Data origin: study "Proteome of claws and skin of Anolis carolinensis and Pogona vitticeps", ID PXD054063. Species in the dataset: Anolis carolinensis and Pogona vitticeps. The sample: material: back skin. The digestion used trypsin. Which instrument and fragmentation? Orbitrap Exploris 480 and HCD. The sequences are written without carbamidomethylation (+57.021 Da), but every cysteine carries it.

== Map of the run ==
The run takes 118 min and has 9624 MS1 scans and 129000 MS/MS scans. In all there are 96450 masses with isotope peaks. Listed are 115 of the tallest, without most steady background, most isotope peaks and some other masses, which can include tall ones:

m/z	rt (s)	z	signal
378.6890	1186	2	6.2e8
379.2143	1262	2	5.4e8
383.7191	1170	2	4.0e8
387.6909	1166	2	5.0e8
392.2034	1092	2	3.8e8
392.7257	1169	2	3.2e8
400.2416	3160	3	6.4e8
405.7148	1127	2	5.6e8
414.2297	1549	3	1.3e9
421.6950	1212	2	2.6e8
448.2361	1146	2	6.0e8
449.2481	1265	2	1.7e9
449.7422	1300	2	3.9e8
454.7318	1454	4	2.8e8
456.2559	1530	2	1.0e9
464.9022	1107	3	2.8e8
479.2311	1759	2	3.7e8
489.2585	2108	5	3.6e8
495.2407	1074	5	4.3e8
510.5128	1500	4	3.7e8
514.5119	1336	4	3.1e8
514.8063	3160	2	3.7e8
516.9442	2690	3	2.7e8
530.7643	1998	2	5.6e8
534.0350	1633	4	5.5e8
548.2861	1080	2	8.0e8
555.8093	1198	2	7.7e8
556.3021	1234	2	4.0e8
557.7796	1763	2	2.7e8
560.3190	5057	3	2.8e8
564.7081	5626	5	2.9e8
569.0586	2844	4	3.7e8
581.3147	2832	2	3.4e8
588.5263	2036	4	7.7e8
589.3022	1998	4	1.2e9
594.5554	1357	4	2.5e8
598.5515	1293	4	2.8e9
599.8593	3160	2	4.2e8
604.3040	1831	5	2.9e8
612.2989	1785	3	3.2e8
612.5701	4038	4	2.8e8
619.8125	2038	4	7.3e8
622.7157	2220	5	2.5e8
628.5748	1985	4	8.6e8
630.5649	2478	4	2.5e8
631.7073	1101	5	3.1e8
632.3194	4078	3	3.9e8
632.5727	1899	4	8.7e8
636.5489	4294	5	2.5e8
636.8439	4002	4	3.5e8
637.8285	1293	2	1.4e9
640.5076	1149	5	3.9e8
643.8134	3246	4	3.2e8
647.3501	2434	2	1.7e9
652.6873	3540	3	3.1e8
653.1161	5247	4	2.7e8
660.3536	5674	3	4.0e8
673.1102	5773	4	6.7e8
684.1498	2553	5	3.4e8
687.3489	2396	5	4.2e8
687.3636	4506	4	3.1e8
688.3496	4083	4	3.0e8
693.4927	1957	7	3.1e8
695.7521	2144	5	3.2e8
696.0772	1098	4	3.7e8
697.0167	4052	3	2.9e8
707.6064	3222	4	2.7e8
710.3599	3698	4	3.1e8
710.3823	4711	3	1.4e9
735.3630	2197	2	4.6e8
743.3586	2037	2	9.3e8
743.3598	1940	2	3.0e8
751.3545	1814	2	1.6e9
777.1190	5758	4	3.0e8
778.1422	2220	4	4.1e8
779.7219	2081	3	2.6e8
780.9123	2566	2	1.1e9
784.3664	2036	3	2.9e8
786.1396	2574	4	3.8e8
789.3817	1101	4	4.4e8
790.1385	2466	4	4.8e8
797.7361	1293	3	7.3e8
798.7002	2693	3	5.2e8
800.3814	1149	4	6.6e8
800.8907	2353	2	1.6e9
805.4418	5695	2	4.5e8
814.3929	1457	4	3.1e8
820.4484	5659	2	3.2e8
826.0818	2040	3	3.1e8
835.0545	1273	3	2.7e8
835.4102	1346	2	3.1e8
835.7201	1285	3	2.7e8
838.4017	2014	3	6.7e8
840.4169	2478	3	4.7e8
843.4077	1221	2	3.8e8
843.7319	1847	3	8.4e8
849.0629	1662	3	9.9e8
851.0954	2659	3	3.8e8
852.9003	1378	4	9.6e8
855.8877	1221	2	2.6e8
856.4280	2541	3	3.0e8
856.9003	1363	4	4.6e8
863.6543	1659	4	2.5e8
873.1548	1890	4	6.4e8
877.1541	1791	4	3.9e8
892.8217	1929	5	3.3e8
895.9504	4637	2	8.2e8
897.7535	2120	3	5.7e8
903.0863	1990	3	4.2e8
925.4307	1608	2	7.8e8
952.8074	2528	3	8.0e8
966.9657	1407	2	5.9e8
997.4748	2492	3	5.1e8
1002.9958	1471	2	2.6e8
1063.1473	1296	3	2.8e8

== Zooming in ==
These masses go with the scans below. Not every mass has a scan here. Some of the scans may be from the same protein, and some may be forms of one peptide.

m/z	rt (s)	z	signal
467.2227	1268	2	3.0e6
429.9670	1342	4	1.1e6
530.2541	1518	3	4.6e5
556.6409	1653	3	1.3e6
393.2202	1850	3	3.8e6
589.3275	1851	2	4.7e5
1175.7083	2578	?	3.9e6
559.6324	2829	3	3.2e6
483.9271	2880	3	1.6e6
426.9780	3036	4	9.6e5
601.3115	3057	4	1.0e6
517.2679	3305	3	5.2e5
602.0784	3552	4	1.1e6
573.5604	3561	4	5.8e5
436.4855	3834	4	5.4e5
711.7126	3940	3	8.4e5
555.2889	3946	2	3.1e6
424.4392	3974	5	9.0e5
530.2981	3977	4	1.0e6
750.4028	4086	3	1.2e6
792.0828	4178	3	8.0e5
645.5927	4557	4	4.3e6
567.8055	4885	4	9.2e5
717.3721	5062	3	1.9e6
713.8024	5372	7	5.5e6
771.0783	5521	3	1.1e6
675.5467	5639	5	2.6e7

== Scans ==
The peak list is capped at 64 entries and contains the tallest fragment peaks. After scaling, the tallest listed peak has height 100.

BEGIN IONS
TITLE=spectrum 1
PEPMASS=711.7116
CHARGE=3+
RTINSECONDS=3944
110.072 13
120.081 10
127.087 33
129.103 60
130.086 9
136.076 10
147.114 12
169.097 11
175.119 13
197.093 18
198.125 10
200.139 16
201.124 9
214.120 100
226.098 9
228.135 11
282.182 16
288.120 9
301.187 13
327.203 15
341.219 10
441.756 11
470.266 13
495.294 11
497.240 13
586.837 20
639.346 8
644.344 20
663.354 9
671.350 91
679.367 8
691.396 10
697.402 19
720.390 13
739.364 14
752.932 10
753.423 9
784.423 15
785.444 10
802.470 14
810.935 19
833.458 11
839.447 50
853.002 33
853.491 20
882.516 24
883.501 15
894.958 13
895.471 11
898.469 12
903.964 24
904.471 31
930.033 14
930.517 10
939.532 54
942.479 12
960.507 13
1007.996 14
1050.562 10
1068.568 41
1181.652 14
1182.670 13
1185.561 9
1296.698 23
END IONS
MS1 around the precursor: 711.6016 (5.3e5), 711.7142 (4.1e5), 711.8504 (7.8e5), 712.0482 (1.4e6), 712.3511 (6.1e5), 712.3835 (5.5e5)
Possible sequences:
1. VNIEGPNLDIEGPGGELKGPK 99%
Peak annotations: y1-H2O = 129.103, y1-NH3 = 130.086, y1 = 147.114, b2-NH3 = 197.093, internal NI-CO = 200.139, b2 = 214.120, internal NI = 228.135, y3 = 301.187, b3 = 327.203, y9++ = 441.756, y10++ = 470.266, y8 = 785.444, y16++ = 810.935, y17++ = 839.447, y9 = 882.516, y18-H2O++ = 894.958, y18++ = 903.964, y18++ isotope = 904.471, y10 = 939.532, y19++ = 960.507, y11-H2O = 1050.562, y11 = 1068.568, y12 = 1181.652

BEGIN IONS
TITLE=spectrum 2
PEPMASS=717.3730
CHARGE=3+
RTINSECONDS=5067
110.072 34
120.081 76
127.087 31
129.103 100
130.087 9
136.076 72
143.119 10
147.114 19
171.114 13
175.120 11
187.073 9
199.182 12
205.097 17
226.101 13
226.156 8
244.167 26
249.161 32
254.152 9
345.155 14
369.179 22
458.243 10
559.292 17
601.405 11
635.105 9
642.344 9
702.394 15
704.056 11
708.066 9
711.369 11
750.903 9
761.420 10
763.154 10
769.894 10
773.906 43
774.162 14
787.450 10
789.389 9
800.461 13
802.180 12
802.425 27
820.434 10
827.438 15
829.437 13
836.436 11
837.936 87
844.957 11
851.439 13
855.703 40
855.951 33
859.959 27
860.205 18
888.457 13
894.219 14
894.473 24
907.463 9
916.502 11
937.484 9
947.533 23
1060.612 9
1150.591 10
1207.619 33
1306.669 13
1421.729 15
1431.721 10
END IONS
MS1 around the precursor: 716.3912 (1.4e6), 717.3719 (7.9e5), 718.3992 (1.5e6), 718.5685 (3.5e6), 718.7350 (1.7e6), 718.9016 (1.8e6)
Possible sequences:
1. IGFGTPGVDVGSFEGKLNMPK 99%
Peak annotations: F immonium = 120.081, y1-H2O = 129.103, y1-NH3 = 130.087, a2 = 143.119, y1 = 147.114, b2 = 171.114, y2-H2O = 226.156, y2 = 244.167, internal PGV = 254.152, internal PGVD = 369.179, b5-H2O = 458.243, y13++ = 711.369, y7 = 787.450, y15++ = 789.389, y16++ = 837.936, b18++ = 888.457, y8 = 916.502, y10 = 1150.591, y11 = 1207.619, y12 = 1306.669, y13 = 1421.729

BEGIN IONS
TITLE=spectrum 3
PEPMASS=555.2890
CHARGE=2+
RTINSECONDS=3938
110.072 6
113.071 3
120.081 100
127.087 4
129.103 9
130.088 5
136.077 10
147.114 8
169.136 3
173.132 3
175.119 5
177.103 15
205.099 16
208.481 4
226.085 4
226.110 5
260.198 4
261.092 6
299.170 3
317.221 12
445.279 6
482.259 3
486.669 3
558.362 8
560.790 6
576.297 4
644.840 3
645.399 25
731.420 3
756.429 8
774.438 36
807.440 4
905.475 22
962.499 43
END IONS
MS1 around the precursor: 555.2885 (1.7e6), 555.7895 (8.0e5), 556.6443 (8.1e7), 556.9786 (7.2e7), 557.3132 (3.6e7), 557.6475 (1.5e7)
Possible sequences:
1. FGMESLQGLK 99%
Peak annotations: F immonium = 120.081, y1-H2O = 129.103, y1-NH3 = 130.088, y1 = 147.114, a2 = 177.103, b2 = 205.099, y2 = 260.198, internal ME = 261.092, internal LQG = 299.170, y3 = 317.221, y4 = 445.279, y5 = 558.362, y6 = 645.399, y7-H2O = 756.429, y7 = 774.438, y8 = 905.475, y9 = 962.499

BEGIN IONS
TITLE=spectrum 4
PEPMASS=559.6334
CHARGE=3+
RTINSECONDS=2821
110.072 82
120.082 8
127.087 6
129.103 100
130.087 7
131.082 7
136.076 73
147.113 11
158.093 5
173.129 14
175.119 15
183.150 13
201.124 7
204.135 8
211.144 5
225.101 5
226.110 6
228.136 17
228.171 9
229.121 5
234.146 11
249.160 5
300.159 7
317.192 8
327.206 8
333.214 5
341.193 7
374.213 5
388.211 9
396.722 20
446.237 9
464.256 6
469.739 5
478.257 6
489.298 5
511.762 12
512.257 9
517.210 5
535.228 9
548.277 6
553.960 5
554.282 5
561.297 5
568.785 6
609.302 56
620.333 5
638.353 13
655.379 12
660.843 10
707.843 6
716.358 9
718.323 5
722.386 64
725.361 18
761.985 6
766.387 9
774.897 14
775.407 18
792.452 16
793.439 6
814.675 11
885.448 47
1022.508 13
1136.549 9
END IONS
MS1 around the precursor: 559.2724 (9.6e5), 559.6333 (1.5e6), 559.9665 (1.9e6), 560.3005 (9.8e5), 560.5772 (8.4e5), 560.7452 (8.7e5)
Possible sequences:
1. KVEALNHYIYEAAR 99%
Peak annotations: H immonium = 110.072, Y immonium = 136.076, y1-NH3 = 158.093, y1 = 175.119, internal VE-CO = 201.124, b2-NH3 = 211.144, internal LN = 228.136, b2 = 228.171, internal VE = 229.121, y3 = 317.192, b7-NH3++ = 388.211, b7++ = 396.722, y4 = 446.237, b8-NH3++ = 469.739, b8++ = 478.257, y8++ = 511.762, prec-NH3+++ = 553.960, y9++ = 568.785, y5 = 609.302, b6-NH3 = 638.353, b6 = 655.379, y11++ = 660.843, y6 = 722.386, y12++ = 725.361, y13-NH3++ = 766.387, y13++ = 774.897, b7-NH3 = 775.407, y7 = 885.448, y8 = 1022.508, y9 = 1136.549

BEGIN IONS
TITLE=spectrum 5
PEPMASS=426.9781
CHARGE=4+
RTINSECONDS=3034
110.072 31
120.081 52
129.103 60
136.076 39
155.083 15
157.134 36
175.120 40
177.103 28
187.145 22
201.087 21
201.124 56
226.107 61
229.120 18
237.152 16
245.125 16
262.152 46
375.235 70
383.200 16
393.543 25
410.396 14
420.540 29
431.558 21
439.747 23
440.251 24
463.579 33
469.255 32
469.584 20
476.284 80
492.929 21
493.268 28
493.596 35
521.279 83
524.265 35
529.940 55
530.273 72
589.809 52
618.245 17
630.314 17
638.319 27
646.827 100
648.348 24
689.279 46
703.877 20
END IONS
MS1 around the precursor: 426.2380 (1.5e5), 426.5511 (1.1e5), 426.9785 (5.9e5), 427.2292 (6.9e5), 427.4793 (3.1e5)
Possible sequences:
1. VEALNHYIYEAARR 99%
Peak annotations: H immonium = 110.072, Y immonium = 136.076, y1 = 175.120, a2 = 201.124, b2 = 229.120, y4++ = 237.152, y6++ = 383.200, y9+++ = 393.543, y10+++ = 431.558, y7++ = 439.747, y7++ isotope = 440.251, y11+++ = 469.255, y12+++ = 492.929, y12+++ isotope = 493.268, y8++ = 521.279, y9++ = 589.809, y10-NH3++ = 638.319, y10++ = 646.827

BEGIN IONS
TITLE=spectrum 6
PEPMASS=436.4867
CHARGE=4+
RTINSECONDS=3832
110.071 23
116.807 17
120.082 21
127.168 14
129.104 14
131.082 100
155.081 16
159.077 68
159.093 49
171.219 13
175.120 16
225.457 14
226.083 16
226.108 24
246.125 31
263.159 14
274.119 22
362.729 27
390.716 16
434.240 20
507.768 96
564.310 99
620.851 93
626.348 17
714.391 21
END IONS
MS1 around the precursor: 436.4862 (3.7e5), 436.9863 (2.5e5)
Possible sequences:
1. SAASWLIFSHPTNRR 90%
Peak annotations: H immonium = 110.071, F immonium = 120.082, a2 = 131.082, b2 = 159.077, W immonium = 159.093, y1 = 175.120, internal SW-CO = 246.125, internal SW = 274.119, y6++ = 390.716, y8++ = 507.768, y9++ = 564.310, y10++ = 620.851

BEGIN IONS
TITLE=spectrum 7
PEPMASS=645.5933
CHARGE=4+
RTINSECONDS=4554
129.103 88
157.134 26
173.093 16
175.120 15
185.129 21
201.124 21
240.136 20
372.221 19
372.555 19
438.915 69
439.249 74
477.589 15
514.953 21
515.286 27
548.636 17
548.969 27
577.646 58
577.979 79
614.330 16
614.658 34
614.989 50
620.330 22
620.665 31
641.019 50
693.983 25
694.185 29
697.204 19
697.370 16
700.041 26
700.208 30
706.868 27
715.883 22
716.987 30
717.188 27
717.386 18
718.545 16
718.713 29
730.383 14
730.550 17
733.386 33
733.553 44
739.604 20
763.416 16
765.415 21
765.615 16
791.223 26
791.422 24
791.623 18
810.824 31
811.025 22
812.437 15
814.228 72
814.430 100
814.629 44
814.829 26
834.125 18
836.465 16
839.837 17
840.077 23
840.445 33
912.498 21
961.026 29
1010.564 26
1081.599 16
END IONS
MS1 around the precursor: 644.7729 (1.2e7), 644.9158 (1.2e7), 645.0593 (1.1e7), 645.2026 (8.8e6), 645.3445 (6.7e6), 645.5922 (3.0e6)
Possible sequences:
1. GDVDLSAPSLEGDLKGPEIDIRGPK isolated at M+1 55%
2. something else 45%
Peak annotations: y1-H2O = 129.103, y18+++ = 641.019, y15++ = 812.437, y17++ = 912.498, y18++ = 961.026, y10 = 1081.599

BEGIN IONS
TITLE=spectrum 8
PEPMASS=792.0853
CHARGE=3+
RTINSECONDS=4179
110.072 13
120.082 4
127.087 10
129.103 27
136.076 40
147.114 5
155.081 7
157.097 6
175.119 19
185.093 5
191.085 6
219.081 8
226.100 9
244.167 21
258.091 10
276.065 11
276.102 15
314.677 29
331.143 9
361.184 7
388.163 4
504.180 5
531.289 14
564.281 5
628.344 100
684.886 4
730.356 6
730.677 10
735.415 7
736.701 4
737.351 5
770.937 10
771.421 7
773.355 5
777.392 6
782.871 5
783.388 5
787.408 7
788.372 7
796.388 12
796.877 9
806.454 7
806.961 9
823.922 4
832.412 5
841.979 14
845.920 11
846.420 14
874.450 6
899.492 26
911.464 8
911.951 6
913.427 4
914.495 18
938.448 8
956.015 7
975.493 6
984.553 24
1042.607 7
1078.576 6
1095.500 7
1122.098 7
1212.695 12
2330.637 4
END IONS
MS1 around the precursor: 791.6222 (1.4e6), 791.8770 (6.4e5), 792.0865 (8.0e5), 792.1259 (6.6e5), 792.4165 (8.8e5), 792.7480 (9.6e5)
Possible sequences:
1. MSGMGLDAAATGVGLKGPSLSASAPK 90%
Peak annotations: y1-H2O = 129.103, y1 = 147.114, a2 = 191.085, b2 = 219.081, y2 = 244.167, b3-H2O = 258.091, b3 = 276.102, y15++ = 684.886, y16++ = 735.415, y17++ = 770.937, y18++ = 806.454, y18++ isotope = 806.961, y19++ = 841.979, y20++ = 899.492, y10 = 914.495, y21++ = 956.015, y22++ = 984.553, y11 = 1042.607, y24++ = 1078.576, y25++ = 1122.098, y13 = 1212.695
Likely interfering peptide: CDIDIRKDLYANNVMSGGTTM(ox)YPGIADR/4 at m/z 791.37, with y1 = 175.119, b2 = 276.065, y3 = 361.184, b4 = 504.180, y5 = 531.289, y6 = 628.344, y8 = 938.448

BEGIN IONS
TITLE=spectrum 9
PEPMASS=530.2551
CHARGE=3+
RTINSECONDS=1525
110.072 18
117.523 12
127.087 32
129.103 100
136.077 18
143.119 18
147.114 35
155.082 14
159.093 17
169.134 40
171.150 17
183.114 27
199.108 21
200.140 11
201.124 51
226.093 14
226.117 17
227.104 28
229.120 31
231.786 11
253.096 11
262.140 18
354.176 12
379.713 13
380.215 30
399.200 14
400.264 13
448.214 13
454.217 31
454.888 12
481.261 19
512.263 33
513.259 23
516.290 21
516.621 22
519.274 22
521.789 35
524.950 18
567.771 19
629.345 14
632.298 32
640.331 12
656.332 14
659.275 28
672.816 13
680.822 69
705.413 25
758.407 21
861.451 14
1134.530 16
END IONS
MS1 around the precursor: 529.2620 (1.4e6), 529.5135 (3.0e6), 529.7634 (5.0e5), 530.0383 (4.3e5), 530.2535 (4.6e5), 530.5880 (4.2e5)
Possible sequences:
1. LDPEATCKQFHDK 99%
Peak annotations: H immonium = 110.072, y1-H2O = 129.103, y1 = 147.114, a2 = 201.124, b2 = 229.120, y2 = 262.140, y3 = 399.200, y11+++ = 454.217, y9++ = 567.771, y10++ = 632.298, y11++ = 680.822, y9 = 1134.530

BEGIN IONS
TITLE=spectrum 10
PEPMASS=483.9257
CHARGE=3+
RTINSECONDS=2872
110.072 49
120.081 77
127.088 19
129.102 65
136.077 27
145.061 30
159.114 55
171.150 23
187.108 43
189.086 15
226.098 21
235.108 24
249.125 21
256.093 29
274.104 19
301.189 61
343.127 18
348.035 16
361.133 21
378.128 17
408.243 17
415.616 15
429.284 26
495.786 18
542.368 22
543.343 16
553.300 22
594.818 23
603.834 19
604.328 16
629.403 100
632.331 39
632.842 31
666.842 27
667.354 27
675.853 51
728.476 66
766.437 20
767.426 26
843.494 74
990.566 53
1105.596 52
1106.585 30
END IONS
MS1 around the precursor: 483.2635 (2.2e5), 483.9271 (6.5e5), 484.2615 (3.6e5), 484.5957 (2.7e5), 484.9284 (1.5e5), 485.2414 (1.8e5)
Possible sequences:
1. VSGTDFDVSLKGPK 99%
Peak annotations: F immonium = 120.081, y1-H2O = 129.102, internal SG = 145.061, a2 = 159.114, b2 = 187.108, internal GTD-H2O = 256.093, internal GTD = 274.104, y3 = 301.189, internal DFD = 378.128, y4 = 429.284, y9++ = 495.786, y5 = 542.368, y10++ = 553.300, y11-H2O++ = 594.818, y6 = 629.403, y12++ = 632.331, y13-H2O++ = 666.842, y13++ = 675.853, y7 = 728.476, y8 = 843.494, y9 = 990.566, y10 = 1105.596

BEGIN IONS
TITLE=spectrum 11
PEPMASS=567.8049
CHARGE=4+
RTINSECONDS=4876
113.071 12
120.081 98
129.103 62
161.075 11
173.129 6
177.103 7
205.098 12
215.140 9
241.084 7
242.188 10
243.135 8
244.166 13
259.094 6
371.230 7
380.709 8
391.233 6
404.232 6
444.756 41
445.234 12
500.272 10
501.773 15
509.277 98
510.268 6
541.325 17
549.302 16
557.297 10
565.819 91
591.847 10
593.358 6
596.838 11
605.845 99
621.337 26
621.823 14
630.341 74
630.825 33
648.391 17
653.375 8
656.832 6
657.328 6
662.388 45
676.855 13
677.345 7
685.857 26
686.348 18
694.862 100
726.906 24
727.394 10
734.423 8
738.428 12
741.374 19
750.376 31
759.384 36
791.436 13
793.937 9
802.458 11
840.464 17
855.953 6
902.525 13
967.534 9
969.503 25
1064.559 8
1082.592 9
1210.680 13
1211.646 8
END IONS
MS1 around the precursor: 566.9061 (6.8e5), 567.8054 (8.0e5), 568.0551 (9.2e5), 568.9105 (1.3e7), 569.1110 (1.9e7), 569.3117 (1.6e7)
Possible sequences:
1. FGMESLQGLKIAQMSQKFPK 90%
Peak annotations: F immonium = 120.081, y1-H2O = 129.103, a2 = 177.103, b2 = 205.098, y2 = 244.166, y3 = 391.233, y11++ = 653.375, y6 = 734.423, y13++ = 738.428, b14-NH3++ = 759.384, y14-NH3++ = 793.937, y14++ = 802.458, y9 = 1064.559

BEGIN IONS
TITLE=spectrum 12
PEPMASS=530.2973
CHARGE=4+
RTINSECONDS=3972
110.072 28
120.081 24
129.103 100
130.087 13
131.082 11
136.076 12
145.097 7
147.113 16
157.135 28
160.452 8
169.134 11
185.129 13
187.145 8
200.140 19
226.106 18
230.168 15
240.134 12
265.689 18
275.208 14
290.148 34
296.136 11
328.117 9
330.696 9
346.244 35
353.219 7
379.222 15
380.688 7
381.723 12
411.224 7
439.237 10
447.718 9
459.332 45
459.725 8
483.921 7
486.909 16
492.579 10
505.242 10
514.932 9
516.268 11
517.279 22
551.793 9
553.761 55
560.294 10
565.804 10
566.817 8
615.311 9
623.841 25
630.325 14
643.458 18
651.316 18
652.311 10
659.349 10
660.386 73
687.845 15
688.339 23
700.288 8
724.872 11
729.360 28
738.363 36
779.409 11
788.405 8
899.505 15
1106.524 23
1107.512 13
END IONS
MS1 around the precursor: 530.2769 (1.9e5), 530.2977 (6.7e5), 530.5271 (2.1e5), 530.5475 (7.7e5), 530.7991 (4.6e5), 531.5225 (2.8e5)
Possible sequences:
1. GTHEEVHKLVEDTLALAKK 99%
Peak annotations: H immonium = 110.072, y1-H2O = 129.103, y1-NH3 = 130.087, a2 = 131.082, y1 = 147.113, y4++ = 230.168, y5++ = 265.689, y2 = 275.208, b3 = 296.136, y3 = 346.244, y4 = 459.332, b8++ = 459.725, b13+++ = 492.579, b9++ = 516.268, b10++ = 565.804, b11++ = 630.325, y6 = 643.458, b12++ = 687.845, b13-H2O++ = 729.360, b13++ = 738.363

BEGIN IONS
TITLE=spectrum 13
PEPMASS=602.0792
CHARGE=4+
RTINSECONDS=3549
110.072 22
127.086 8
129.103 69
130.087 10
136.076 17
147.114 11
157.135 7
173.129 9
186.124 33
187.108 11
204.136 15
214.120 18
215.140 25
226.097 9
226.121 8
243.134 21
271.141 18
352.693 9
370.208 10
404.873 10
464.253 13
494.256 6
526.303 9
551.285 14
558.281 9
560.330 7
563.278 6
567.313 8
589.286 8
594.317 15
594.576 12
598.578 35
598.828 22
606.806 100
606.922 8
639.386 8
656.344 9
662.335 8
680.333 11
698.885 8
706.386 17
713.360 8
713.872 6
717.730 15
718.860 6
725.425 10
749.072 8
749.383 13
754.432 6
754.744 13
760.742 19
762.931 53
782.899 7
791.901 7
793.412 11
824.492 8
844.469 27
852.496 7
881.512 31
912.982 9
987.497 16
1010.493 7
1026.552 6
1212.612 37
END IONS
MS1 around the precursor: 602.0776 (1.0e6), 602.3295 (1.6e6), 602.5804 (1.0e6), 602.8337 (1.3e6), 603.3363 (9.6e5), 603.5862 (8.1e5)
Possible sequences:
1. LEIKGPSVGVNVPQGHLESPYGK 99%
Peak annotations: H immonium = 110.072, y1-H2O = 129.103, y1-NH3 = 130.087, Y immonium = 136.076, y1 = 147.114, y2-H2O = 186.124, y2-NH3 = 187.108, y2 = 204.136, internal VN = 214.120, a2 = 215.140, internal PQ = 226.121, b2 = 243.134, internal GVN = 271.141, internal KGPS = 370.208, y11+++ = 404.873, y4 = 464.253, y9++ = 494.256, y5 = 551.285, y10++ = 558.281, y11++ = 606.806, y12++ = 656.344, y6 = 680.333, y13++ = 713.360, b7 = 725.425, y15-NH3++ = 782.899, y7 = 793.412, b8 = 824.492, b9 = 881.512, y9 = 987.497, y11 = 1212.612

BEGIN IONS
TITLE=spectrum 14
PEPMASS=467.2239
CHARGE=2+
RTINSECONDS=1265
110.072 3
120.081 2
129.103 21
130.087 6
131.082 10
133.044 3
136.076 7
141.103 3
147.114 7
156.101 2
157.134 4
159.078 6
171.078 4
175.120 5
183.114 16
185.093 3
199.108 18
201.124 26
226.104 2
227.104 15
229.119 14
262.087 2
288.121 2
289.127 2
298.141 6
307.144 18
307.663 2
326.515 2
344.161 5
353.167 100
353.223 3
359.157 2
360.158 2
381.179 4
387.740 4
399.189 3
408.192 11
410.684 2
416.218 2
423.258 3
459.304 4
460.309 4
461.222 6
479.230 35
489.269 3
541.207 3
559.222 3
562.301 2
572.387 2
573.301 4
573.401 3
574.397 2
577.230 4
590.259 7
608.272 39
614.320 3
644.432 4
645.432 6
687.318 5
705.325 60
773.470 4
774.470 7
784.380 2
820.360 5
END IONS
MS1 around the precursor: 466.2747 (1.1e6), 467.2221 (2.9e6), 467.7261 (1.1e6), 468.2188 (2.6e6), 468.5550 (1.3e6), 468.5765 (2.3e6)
Against scan 9, the neutral mass is about 655.31 Da lighter. Recurring here: scan 9's b2 and y1. Moved by the same mass, divided by the ion's charge: scan 9's y9 to 479.230 (y4 here), y11++ to 353.167 (y6++ here).
Possible sequences:
1. LDPEATCK 99%
Peak annotations: y1-H2O = 129.103, y1-NH3 = 130.087, C(cam) immonium = 133.044, y1 = 147.114, internal PE-CO = 199.108, a2 = 201.124, internal PE = 227.104, b2 = 229.119, internal TC = 262.087, internal PEA = 298.141, y2 = 307.144, y6-H2O++ = 344.161, y6++ = 353.167, internal PEAT = 399.189, y3 = 408.192, y7++ = 410.684, y4-H2O = 461.222, y4 = 479.230, internal PEATC = 559.222, y5-H2O = 590.259, y5 = 608.272, y6-H2O = 687.318, y6 = 705.325, y7 = 820.360

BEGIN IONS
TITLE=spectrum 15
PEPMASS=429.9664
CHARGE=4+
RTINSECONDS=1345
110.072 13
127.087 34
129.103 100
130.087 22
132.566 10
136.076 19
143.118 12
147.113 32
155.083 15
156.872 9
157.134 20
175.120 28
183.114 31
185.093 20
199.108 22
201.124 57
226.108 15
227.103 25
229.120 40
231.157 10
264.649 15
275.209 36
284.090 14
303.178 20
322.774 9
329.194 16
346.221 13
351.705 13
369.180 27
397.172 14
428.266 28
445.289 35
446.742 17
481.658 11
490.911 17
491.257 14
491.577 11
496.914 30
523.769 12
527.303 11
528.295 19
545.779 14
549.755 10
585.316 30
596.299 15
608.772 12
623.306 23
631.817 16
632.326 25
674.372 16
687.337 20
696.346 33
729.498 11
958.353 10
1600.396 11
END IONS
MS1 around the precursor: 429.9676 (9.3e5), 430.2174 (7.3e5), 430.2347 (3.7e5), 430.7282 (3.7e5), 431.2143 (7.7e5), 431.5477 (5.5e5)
Compared with scan 9, this peptide measures about 128.09 Da heavier. Shared peaks include scan 9's b2 and y1. Moved by the same mass, divided by the ion's charge: scan 9's y3 to 527.303 (y4 here), y9++ to 631.817 (y10++ here), y10++ to 696.346 (y11++ here), y11+++ to 496.914 (y12+++ here).
Possible sequences:
1. LDPEATCKQFHDKK 99%
Peak annotations: H immonium = 110.072, y1-H2O = 129.103, y1-NH3 = 130.087, y1 = 147.113, a2 = 201.124, b2 = 229.120, y2 = 275.209, y12+++ = 496.914, y4 = 527.303, y8++ = 545.779, y9++ = 596.299, y10-NH3++ = 623.306, y10++ = 631.817, y5 = 674.372, y11-H2O++ = 687.337, y11++ = 696.346

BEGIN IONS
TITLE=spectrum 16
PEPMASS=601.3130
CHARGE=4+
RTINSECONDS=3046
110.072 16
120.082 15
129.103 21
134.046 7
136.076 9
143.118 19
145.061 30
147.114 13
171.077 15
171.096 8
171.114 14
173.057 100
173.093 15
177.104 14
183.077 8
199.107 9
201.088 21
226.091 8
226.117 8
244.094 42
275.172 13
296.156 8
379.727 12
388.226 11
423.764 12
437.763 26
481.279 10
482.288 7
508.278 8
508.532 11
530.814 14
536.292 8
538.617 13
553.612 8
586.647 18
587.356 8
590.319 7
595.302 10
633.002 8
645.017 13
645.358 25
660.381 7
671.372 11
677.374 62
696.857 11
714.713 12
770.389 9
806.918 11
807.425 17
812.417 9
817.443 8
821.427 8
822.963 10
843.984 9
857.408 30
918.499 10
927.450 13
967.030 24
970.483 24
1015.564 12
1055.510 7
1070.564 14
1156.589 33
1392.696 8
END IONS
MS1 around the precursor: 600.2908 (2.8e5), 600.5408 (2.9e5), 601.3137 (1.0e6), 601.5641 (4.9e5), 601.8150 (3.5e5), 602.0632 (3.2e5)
Possible sequences:
1. (carb)-EAEPPTTIKHVSVLSDEHLEK 80%
2. something else 20%
Peak annotations: H immonium = 110.072, y1-H2O = 129.103, a1 = 145.061, y1 = 147.114, internal PT-CO = 171.114, b1 = 173.057, internal AE-CO = 173.093, internal AE-H2O = 183.077, internal PT = 199.107, internal AE = 201.088, b2 = 244.094, y4-H2O = 508.278, y17+++ = 645.017, y18+++ = 677.374, y12++ = 696.857, y14++ = 817.443, y7 = 857.408, y16++ = 918.499, y17++ = 967.030, y8 = 970.483, y18++ = 1015.564, b19-NH3++ = 1055.510, y10 = 1156.589, y12 = 1392.696

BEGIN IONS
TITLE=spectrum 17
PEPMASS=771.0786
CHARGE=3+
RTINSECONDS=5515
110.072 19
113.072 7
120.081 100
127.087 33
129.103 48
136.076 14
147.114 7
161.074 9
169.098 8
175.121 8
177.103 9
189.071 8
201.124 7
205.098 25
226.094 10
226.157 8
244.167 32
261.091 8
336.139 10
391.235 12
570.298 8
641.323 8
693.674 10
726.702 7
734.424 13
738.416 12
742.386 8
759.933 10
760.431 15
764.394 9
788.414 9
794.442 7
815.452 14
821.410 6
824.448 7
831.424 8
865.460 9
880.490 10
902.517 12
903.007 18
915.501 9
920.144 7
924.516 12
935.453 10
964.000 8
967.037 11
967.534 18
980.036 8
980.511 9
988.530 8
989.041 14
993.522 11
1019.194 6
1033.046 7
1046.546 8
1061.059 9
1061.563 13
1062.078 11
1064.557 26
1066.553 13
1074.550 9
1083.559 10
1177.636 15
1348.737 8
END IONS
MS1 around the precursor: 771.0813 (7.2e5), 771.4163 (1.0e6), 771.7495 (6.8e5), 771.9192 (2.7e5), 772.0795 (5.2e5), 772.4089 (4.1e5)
Compared with scan 11, the neutral mass is about 43.02 Da heavier. Recurring here: scan 11's b2, y2, y3, y6 and y9. Moved by the same mass, divided by the ion's charge: scan 11's y13++ to 759.933.
Possible sequences:
1. FGMESLQGLK(carb)IAQMSQKFPK 85%
2. something else 15%
Peak annotations: F immonium = 120.081, y1-H2O = 129.103, y1 = 147.114, internal GM-CO = 161.074, a2 = 177.103, internal GM = 189.071, internal SL = 201.124, b2 = 205.098, y2-H2O = 226.157, y2 = 244.167, internal ME = 261.091, b3 = 336.139, y3 = 391.235, y6 = 734.424, y13++ = 759.933, y13++ isotope = 760.431, y14-NH3++ = 815.452, y7 = 865.460, y15++ = 880.490, y16-NH3++ = 915.501, y17-NH3++ = 980.036, y17++ = 988.530, y8 = 993.522, y9-H2O = 1046.546, y9 = 1064.557, b19-NH3++ = 1074.550, y10 = 1177.636, y11 = 1348.737

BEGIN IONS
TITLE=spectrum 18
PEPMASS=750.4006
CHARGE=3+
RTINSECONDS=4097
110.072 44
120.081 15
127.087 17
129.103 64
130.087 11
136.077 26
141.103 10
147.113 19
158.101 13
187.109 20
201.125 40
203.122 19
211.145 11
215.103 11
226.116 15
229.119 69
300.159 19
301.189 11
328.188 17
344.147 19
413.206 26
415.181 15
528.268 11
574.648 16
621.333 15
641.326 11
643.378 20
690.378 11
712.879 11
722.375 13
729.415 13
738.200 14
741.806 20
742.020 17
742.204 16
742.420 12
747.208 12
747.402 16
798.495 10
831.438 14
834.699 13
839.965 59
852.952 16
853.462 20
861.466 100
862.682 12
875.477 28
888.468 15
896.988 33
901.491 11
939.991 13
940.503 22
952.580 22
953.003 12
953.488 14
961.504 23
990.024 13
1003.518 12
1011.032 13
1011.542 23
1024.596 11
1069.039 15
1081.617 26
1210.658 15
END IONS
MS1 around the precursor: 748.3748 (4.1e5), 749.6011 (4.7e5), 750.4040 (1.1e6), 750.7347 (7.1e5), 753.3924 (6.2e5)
Possible sequences:
1. VDVEAPSLDIEGPEGK(carb)LRGPK 35%
2. something else 65%
Peak annotations: y1-H2O = 129.103, y1-NH3 = 130.087, y1 = 147.113, a2 = 187.109, b2 = 215.103, y3 = 301.189, y7 = 798.495, b19++ = 1003.518, y9 = 1024.596, y10 = 1081.617, y11 = 1210.658

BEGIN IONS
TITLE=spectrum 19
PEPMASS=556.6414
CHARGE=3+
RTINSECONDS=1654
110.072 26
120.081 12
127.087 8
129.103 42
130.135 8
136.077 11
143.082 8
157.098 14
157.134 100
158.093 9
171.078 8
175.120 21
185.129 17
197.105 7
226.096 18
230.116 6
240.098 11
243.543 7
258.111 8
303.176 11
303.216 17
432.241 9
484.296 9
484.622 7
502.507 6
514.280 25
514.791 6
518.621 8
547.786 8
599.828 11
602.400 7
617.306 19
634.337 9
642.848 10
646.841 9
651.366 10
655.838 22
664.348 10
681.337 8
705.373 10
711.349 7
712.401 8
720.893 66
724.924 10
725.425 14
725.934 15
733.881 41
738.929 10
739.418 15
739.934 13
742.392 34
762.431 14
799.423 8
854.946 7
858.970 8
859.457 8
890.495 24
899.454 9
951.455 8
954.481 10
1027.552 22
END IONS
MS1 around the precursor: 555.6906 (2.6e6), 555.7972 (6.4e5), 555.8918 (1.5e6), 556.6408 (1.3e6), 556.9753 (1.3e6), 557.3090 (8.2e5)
Possible sequences:
1. AIGVEK(carb)HQCSVLRK 90%
Peak annotations: H immonium = 110.072, y1-H2O = 129.103, internal GV = 157.098, a2 = 157.134, b2 = 185.129, y2 = 303.216, y8++ = 514.280, y9++ = 599.828, y5 = 602.400, y10-NH3++ = 655.838, y10++ = 664.348, y11-NH3++ = 705.373, y12-NH3++ = 733.881, y12++ = 742.392, y6 = 762.431, y7 = 890.495, y8 = 1027.552

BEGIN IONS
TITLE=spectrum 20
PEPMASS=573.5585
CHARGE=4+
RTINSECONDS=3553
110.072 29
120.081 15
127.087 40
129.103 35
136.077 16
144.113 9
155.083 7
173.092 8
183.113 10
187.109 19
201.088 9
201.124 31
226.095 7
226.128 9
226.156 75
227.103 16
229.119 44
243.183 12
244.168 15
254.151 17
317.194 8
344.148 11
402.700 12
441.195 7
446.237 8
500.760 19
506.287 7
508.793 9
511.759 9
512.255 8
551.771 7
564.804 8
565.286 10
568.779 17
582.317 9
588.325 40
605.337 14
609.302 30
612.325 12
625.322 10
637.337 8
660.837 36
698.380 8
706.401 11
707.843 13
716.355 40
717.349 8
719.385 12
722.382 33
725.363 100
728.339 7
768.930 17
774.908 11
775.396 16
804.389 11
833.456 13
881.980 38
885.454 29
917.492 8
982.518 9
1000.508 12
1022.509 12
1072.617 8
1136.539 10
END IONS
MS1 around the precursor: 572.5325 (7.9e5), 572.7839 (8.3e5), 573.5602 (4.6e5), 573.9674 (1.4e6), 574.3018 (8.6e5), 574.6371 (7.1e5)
Possible sequences:
1. LDVEAPEVDIHGPDGKVKFPK isolated at M+1 90%
Peak annotations: H immonium = 110.072, F immonium = 120.081, y1-H2O = 129.103, a2 = 201.124, y2-H2O = 226.156, b2 = 229.119, y2 = 244.168, internal DVE = 344.148, y16+++ = 588.325, y11++ = 605.337, b6 = 625.322, y13++ = 719.385, y14++ = 768.930, y15++ = 833.456, y16++ = 881.980, y17++ = 917.492, y10 = 1072.617

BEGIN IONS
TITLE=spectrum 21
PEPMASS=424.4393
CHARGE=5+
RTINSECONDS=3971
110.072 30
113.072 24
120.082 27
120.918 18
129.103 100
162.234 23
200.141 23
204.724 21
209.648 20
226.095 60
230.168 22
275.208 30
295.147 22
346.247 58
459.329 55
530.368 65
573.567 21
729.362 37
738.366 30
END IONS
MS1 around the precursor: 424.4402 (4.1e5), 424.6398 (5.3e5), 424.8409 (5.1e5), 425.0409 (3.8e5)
Same neutral mass as scan 12, in a different charge state and at about the same time. The peaks in common include that scan's b13++, y2, y3, y4 and y4++.
Possible sequences:
1. GTHEEVHKLVEDTLALAKK 90%
Peak annotations: H immonium = 110.072, y1-H2O = 129.103, internal AK = 200.141, y4++ = 230.168, y2 = 275.208, y3 = 346.247, y4 = 459.329, y5 = 530.368, b13-H2O++ = 729.362, b13++ = 738.366

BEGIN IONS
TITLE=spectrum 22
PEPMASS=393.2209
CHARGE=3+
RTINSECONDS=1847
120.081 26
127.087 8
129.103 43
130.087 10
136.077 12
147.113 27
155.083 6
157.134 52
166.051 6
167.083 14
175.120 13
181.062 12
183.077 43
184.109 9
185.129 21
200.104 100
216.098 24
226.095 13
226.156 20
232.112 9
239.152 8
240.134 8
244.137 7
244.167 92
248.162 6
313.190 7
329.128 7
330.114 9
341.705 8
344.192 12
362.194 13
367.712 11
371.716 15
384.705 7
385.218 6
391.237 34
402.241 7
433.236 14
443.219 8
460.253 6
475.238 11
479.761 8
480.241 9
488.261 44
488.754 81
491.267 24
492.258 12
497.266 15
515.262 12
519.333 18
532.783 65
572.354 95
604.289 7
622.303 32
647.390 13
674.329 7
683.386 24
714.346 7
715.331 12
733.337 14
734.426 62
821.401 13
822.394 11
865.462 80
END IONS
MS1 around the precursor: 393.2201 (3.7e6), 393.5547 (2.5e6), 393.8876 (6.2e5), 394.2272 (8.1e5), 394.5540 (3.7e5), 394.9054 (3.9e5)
Against scan 11, this peptide measures about 1090.55 Da lighter. Recurring here: that scan's y2, y3 and y6.
Possible sequences:
1. IAQMSQKFPK 99%
Peak annotations: F immonium = 120.081, y1-H2O = 129.103, y1-NH3 = 130.087, y1 = 147.113, a2 = 157.134, b2 = 185.129, internal AQ = 200.104, internal SQ = 216.098, y2-H2O = 226.156, y2 = 244.167, b3 = 313.190, internal SQK = 344.192, y6++ = 367.712, y3 = 391.237, y7++ = 433.236, internal MSQK = 475.238, y8-H2O++ = 488.261, y8-NH3++ = 488.754, internal SQKF = 491.267, y8++ = 497.266, y4 = 519.333, y9++ = 532.783, y5 = 647.390, y6 = 734.426, y7 = 865.462

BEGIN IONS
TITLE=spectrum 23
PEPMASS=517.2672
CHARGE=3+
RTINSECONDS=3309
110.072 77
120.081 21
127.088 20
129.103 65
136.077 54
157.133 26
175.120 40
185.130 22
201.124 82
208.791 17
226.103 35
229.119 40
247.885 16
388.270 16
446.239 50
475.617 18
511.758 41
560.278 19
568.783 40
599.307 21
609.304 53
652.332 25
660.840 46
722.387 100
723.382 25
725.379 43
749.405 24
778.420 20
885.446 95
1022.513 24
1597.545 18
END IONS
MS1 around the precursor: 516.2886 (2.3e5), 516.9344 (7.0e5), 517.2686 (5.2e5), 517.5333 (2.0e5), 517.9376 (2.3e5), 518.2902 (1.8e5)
Possible sequences:
1. VEALNHYIYEAAR isolated at M+1 99%
Peak annotations: H immonium = 110.072, Y immonium = 136.077, internal AL-CO = 157.133, y1 = 175.120, internal AL = 185.130, a2 = 201.124, b2 = 229.119, y4 = 446.239, y8++ = 511.758, y9++ = 568.783, y5 = 609.304, y11++ = 660.840, y6 = 722.387, y7 = 885.446, y8 = 1022.513

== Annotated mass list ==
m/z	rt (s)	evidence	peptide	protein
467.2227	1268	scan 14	LDPEATCK	Alpha-fetoprotein-like (A0A6J0VBV3)
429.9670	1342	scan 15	LDPEATCKQFHDKK	Alpha-fetoprotein-like (A0A6J0VBV3)
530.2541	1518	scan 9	LDPEATCKQFHDK	Alpha-fetoprotein-like (A0A6J0VBV3)
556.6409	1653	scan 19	AIGVEK(carb)HQCSVLRK	Alpha-fetoprotein-like (A0A6J0VBV3)
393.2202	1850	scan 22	IAQMSQKFPK	Alpha-fetoprotein-like (A0A6J0VBV3)
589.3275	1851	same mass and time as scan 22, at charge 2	IAQMSQKFPK	Alpha-fetoprotein-like (A0A6J0VBV3)
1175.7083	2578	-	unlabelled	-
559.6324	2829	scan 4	KVEALNHYIYEAAR	Alpha-fetoprotein-like (A0A6J0VBV3)
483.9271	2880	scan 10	VSGTDFDVSLKGPK	AHNAK
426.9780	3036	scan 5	VEALNHYIYEAARR	Alpha-fetoprotein-like (A0A6J0VBV3)
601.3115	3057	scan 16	(carb)-EAEPPTTIKHVSVLSDEHLEK (uncertain)	Alpha-fetoprotein-like (A0A6J0VBV3), if the peptide is right
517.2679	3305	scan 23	VEALNHYIYEAAR isolated at M+1	Alpha-fetoprotein-like (A0A6J0VBV3)
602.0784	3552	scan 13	LEIKGPSVGVNVPQGHLESPYGK	AHNAK
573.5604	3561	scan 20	LDVEAPEVDIHGPDGKVKFPK isolated at M+1	AHNAK
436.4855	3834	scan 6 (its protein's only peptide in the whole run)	SAASWLIFSHPTNRR	exo-alpha-sialidase (A0ABM5FVT4) (rests on one peptide)
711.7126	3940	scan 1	VNIEGPNLDIEGPGGELKGPK	AHNAK
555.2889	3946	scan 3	FGMESLQGLK	Alpha-fetoprotein-like (A0A6J0VBV3)
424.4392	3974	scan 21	GTHEEVHKLVEDTLALAKK	Alpha-fetoprotein-like (A0A6J0VBV3)
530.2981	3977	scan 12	GTHEEVHKLVEDTLALAKK	Alpha-fetoprotein-like (A0A6J0VBV3)
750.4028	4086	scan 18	VDVEAPSLDIEGPEGK(carb)LRGPK (only a guess)	AHNAK, if the peptide is right
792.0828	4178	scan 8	MSGMGLDAAATGVGLKGPSLSASAPK	AHNAK
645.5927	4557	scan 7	GDVDLSAPSLEGDLKGPEIDIRGPK isolated at M+1 (uncertain)	AHNAK, if the peptide is right
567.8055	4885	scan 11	FGMESLQGLKIAQMSQKFPK	Alpha-fetoprotein-like (A0A6J0VBV3)
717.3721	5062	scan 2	IGFGTPGVDVGSFEGKLNMPK	AHNAK
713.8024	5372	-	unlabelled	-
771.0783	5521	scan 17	FGMESLQGLK(carb)IAQMSQKFPK	Alpha-fetoprotein-like (A0A6J0VBV3)
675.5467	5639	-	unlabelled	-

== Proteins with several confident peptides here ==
- Scans 1, 2, 8, 10, 13 and 20: 6 peptides of Neuroblast differentiation-associated protein AHNAK (AHNAK, A0ABM5F573). These scans cover residues 4627-4647, 4681-4701, 5120-5140, 5290-5329 and 5370-5392 of its 5616 residues. Scans 7 and 18 may belong here too.
- Scans 3, 4, 5, 9, 11, 12, 14, 15, 17, 19, 21, 22 and 23: 11 peptides of Alpha-fetoprotein-like (LOC110089939, A0A6J0VBV3). These scans cover residues 60-78, 145-172 and 219-252 of its 612 residues. Scan 16 may belong here too.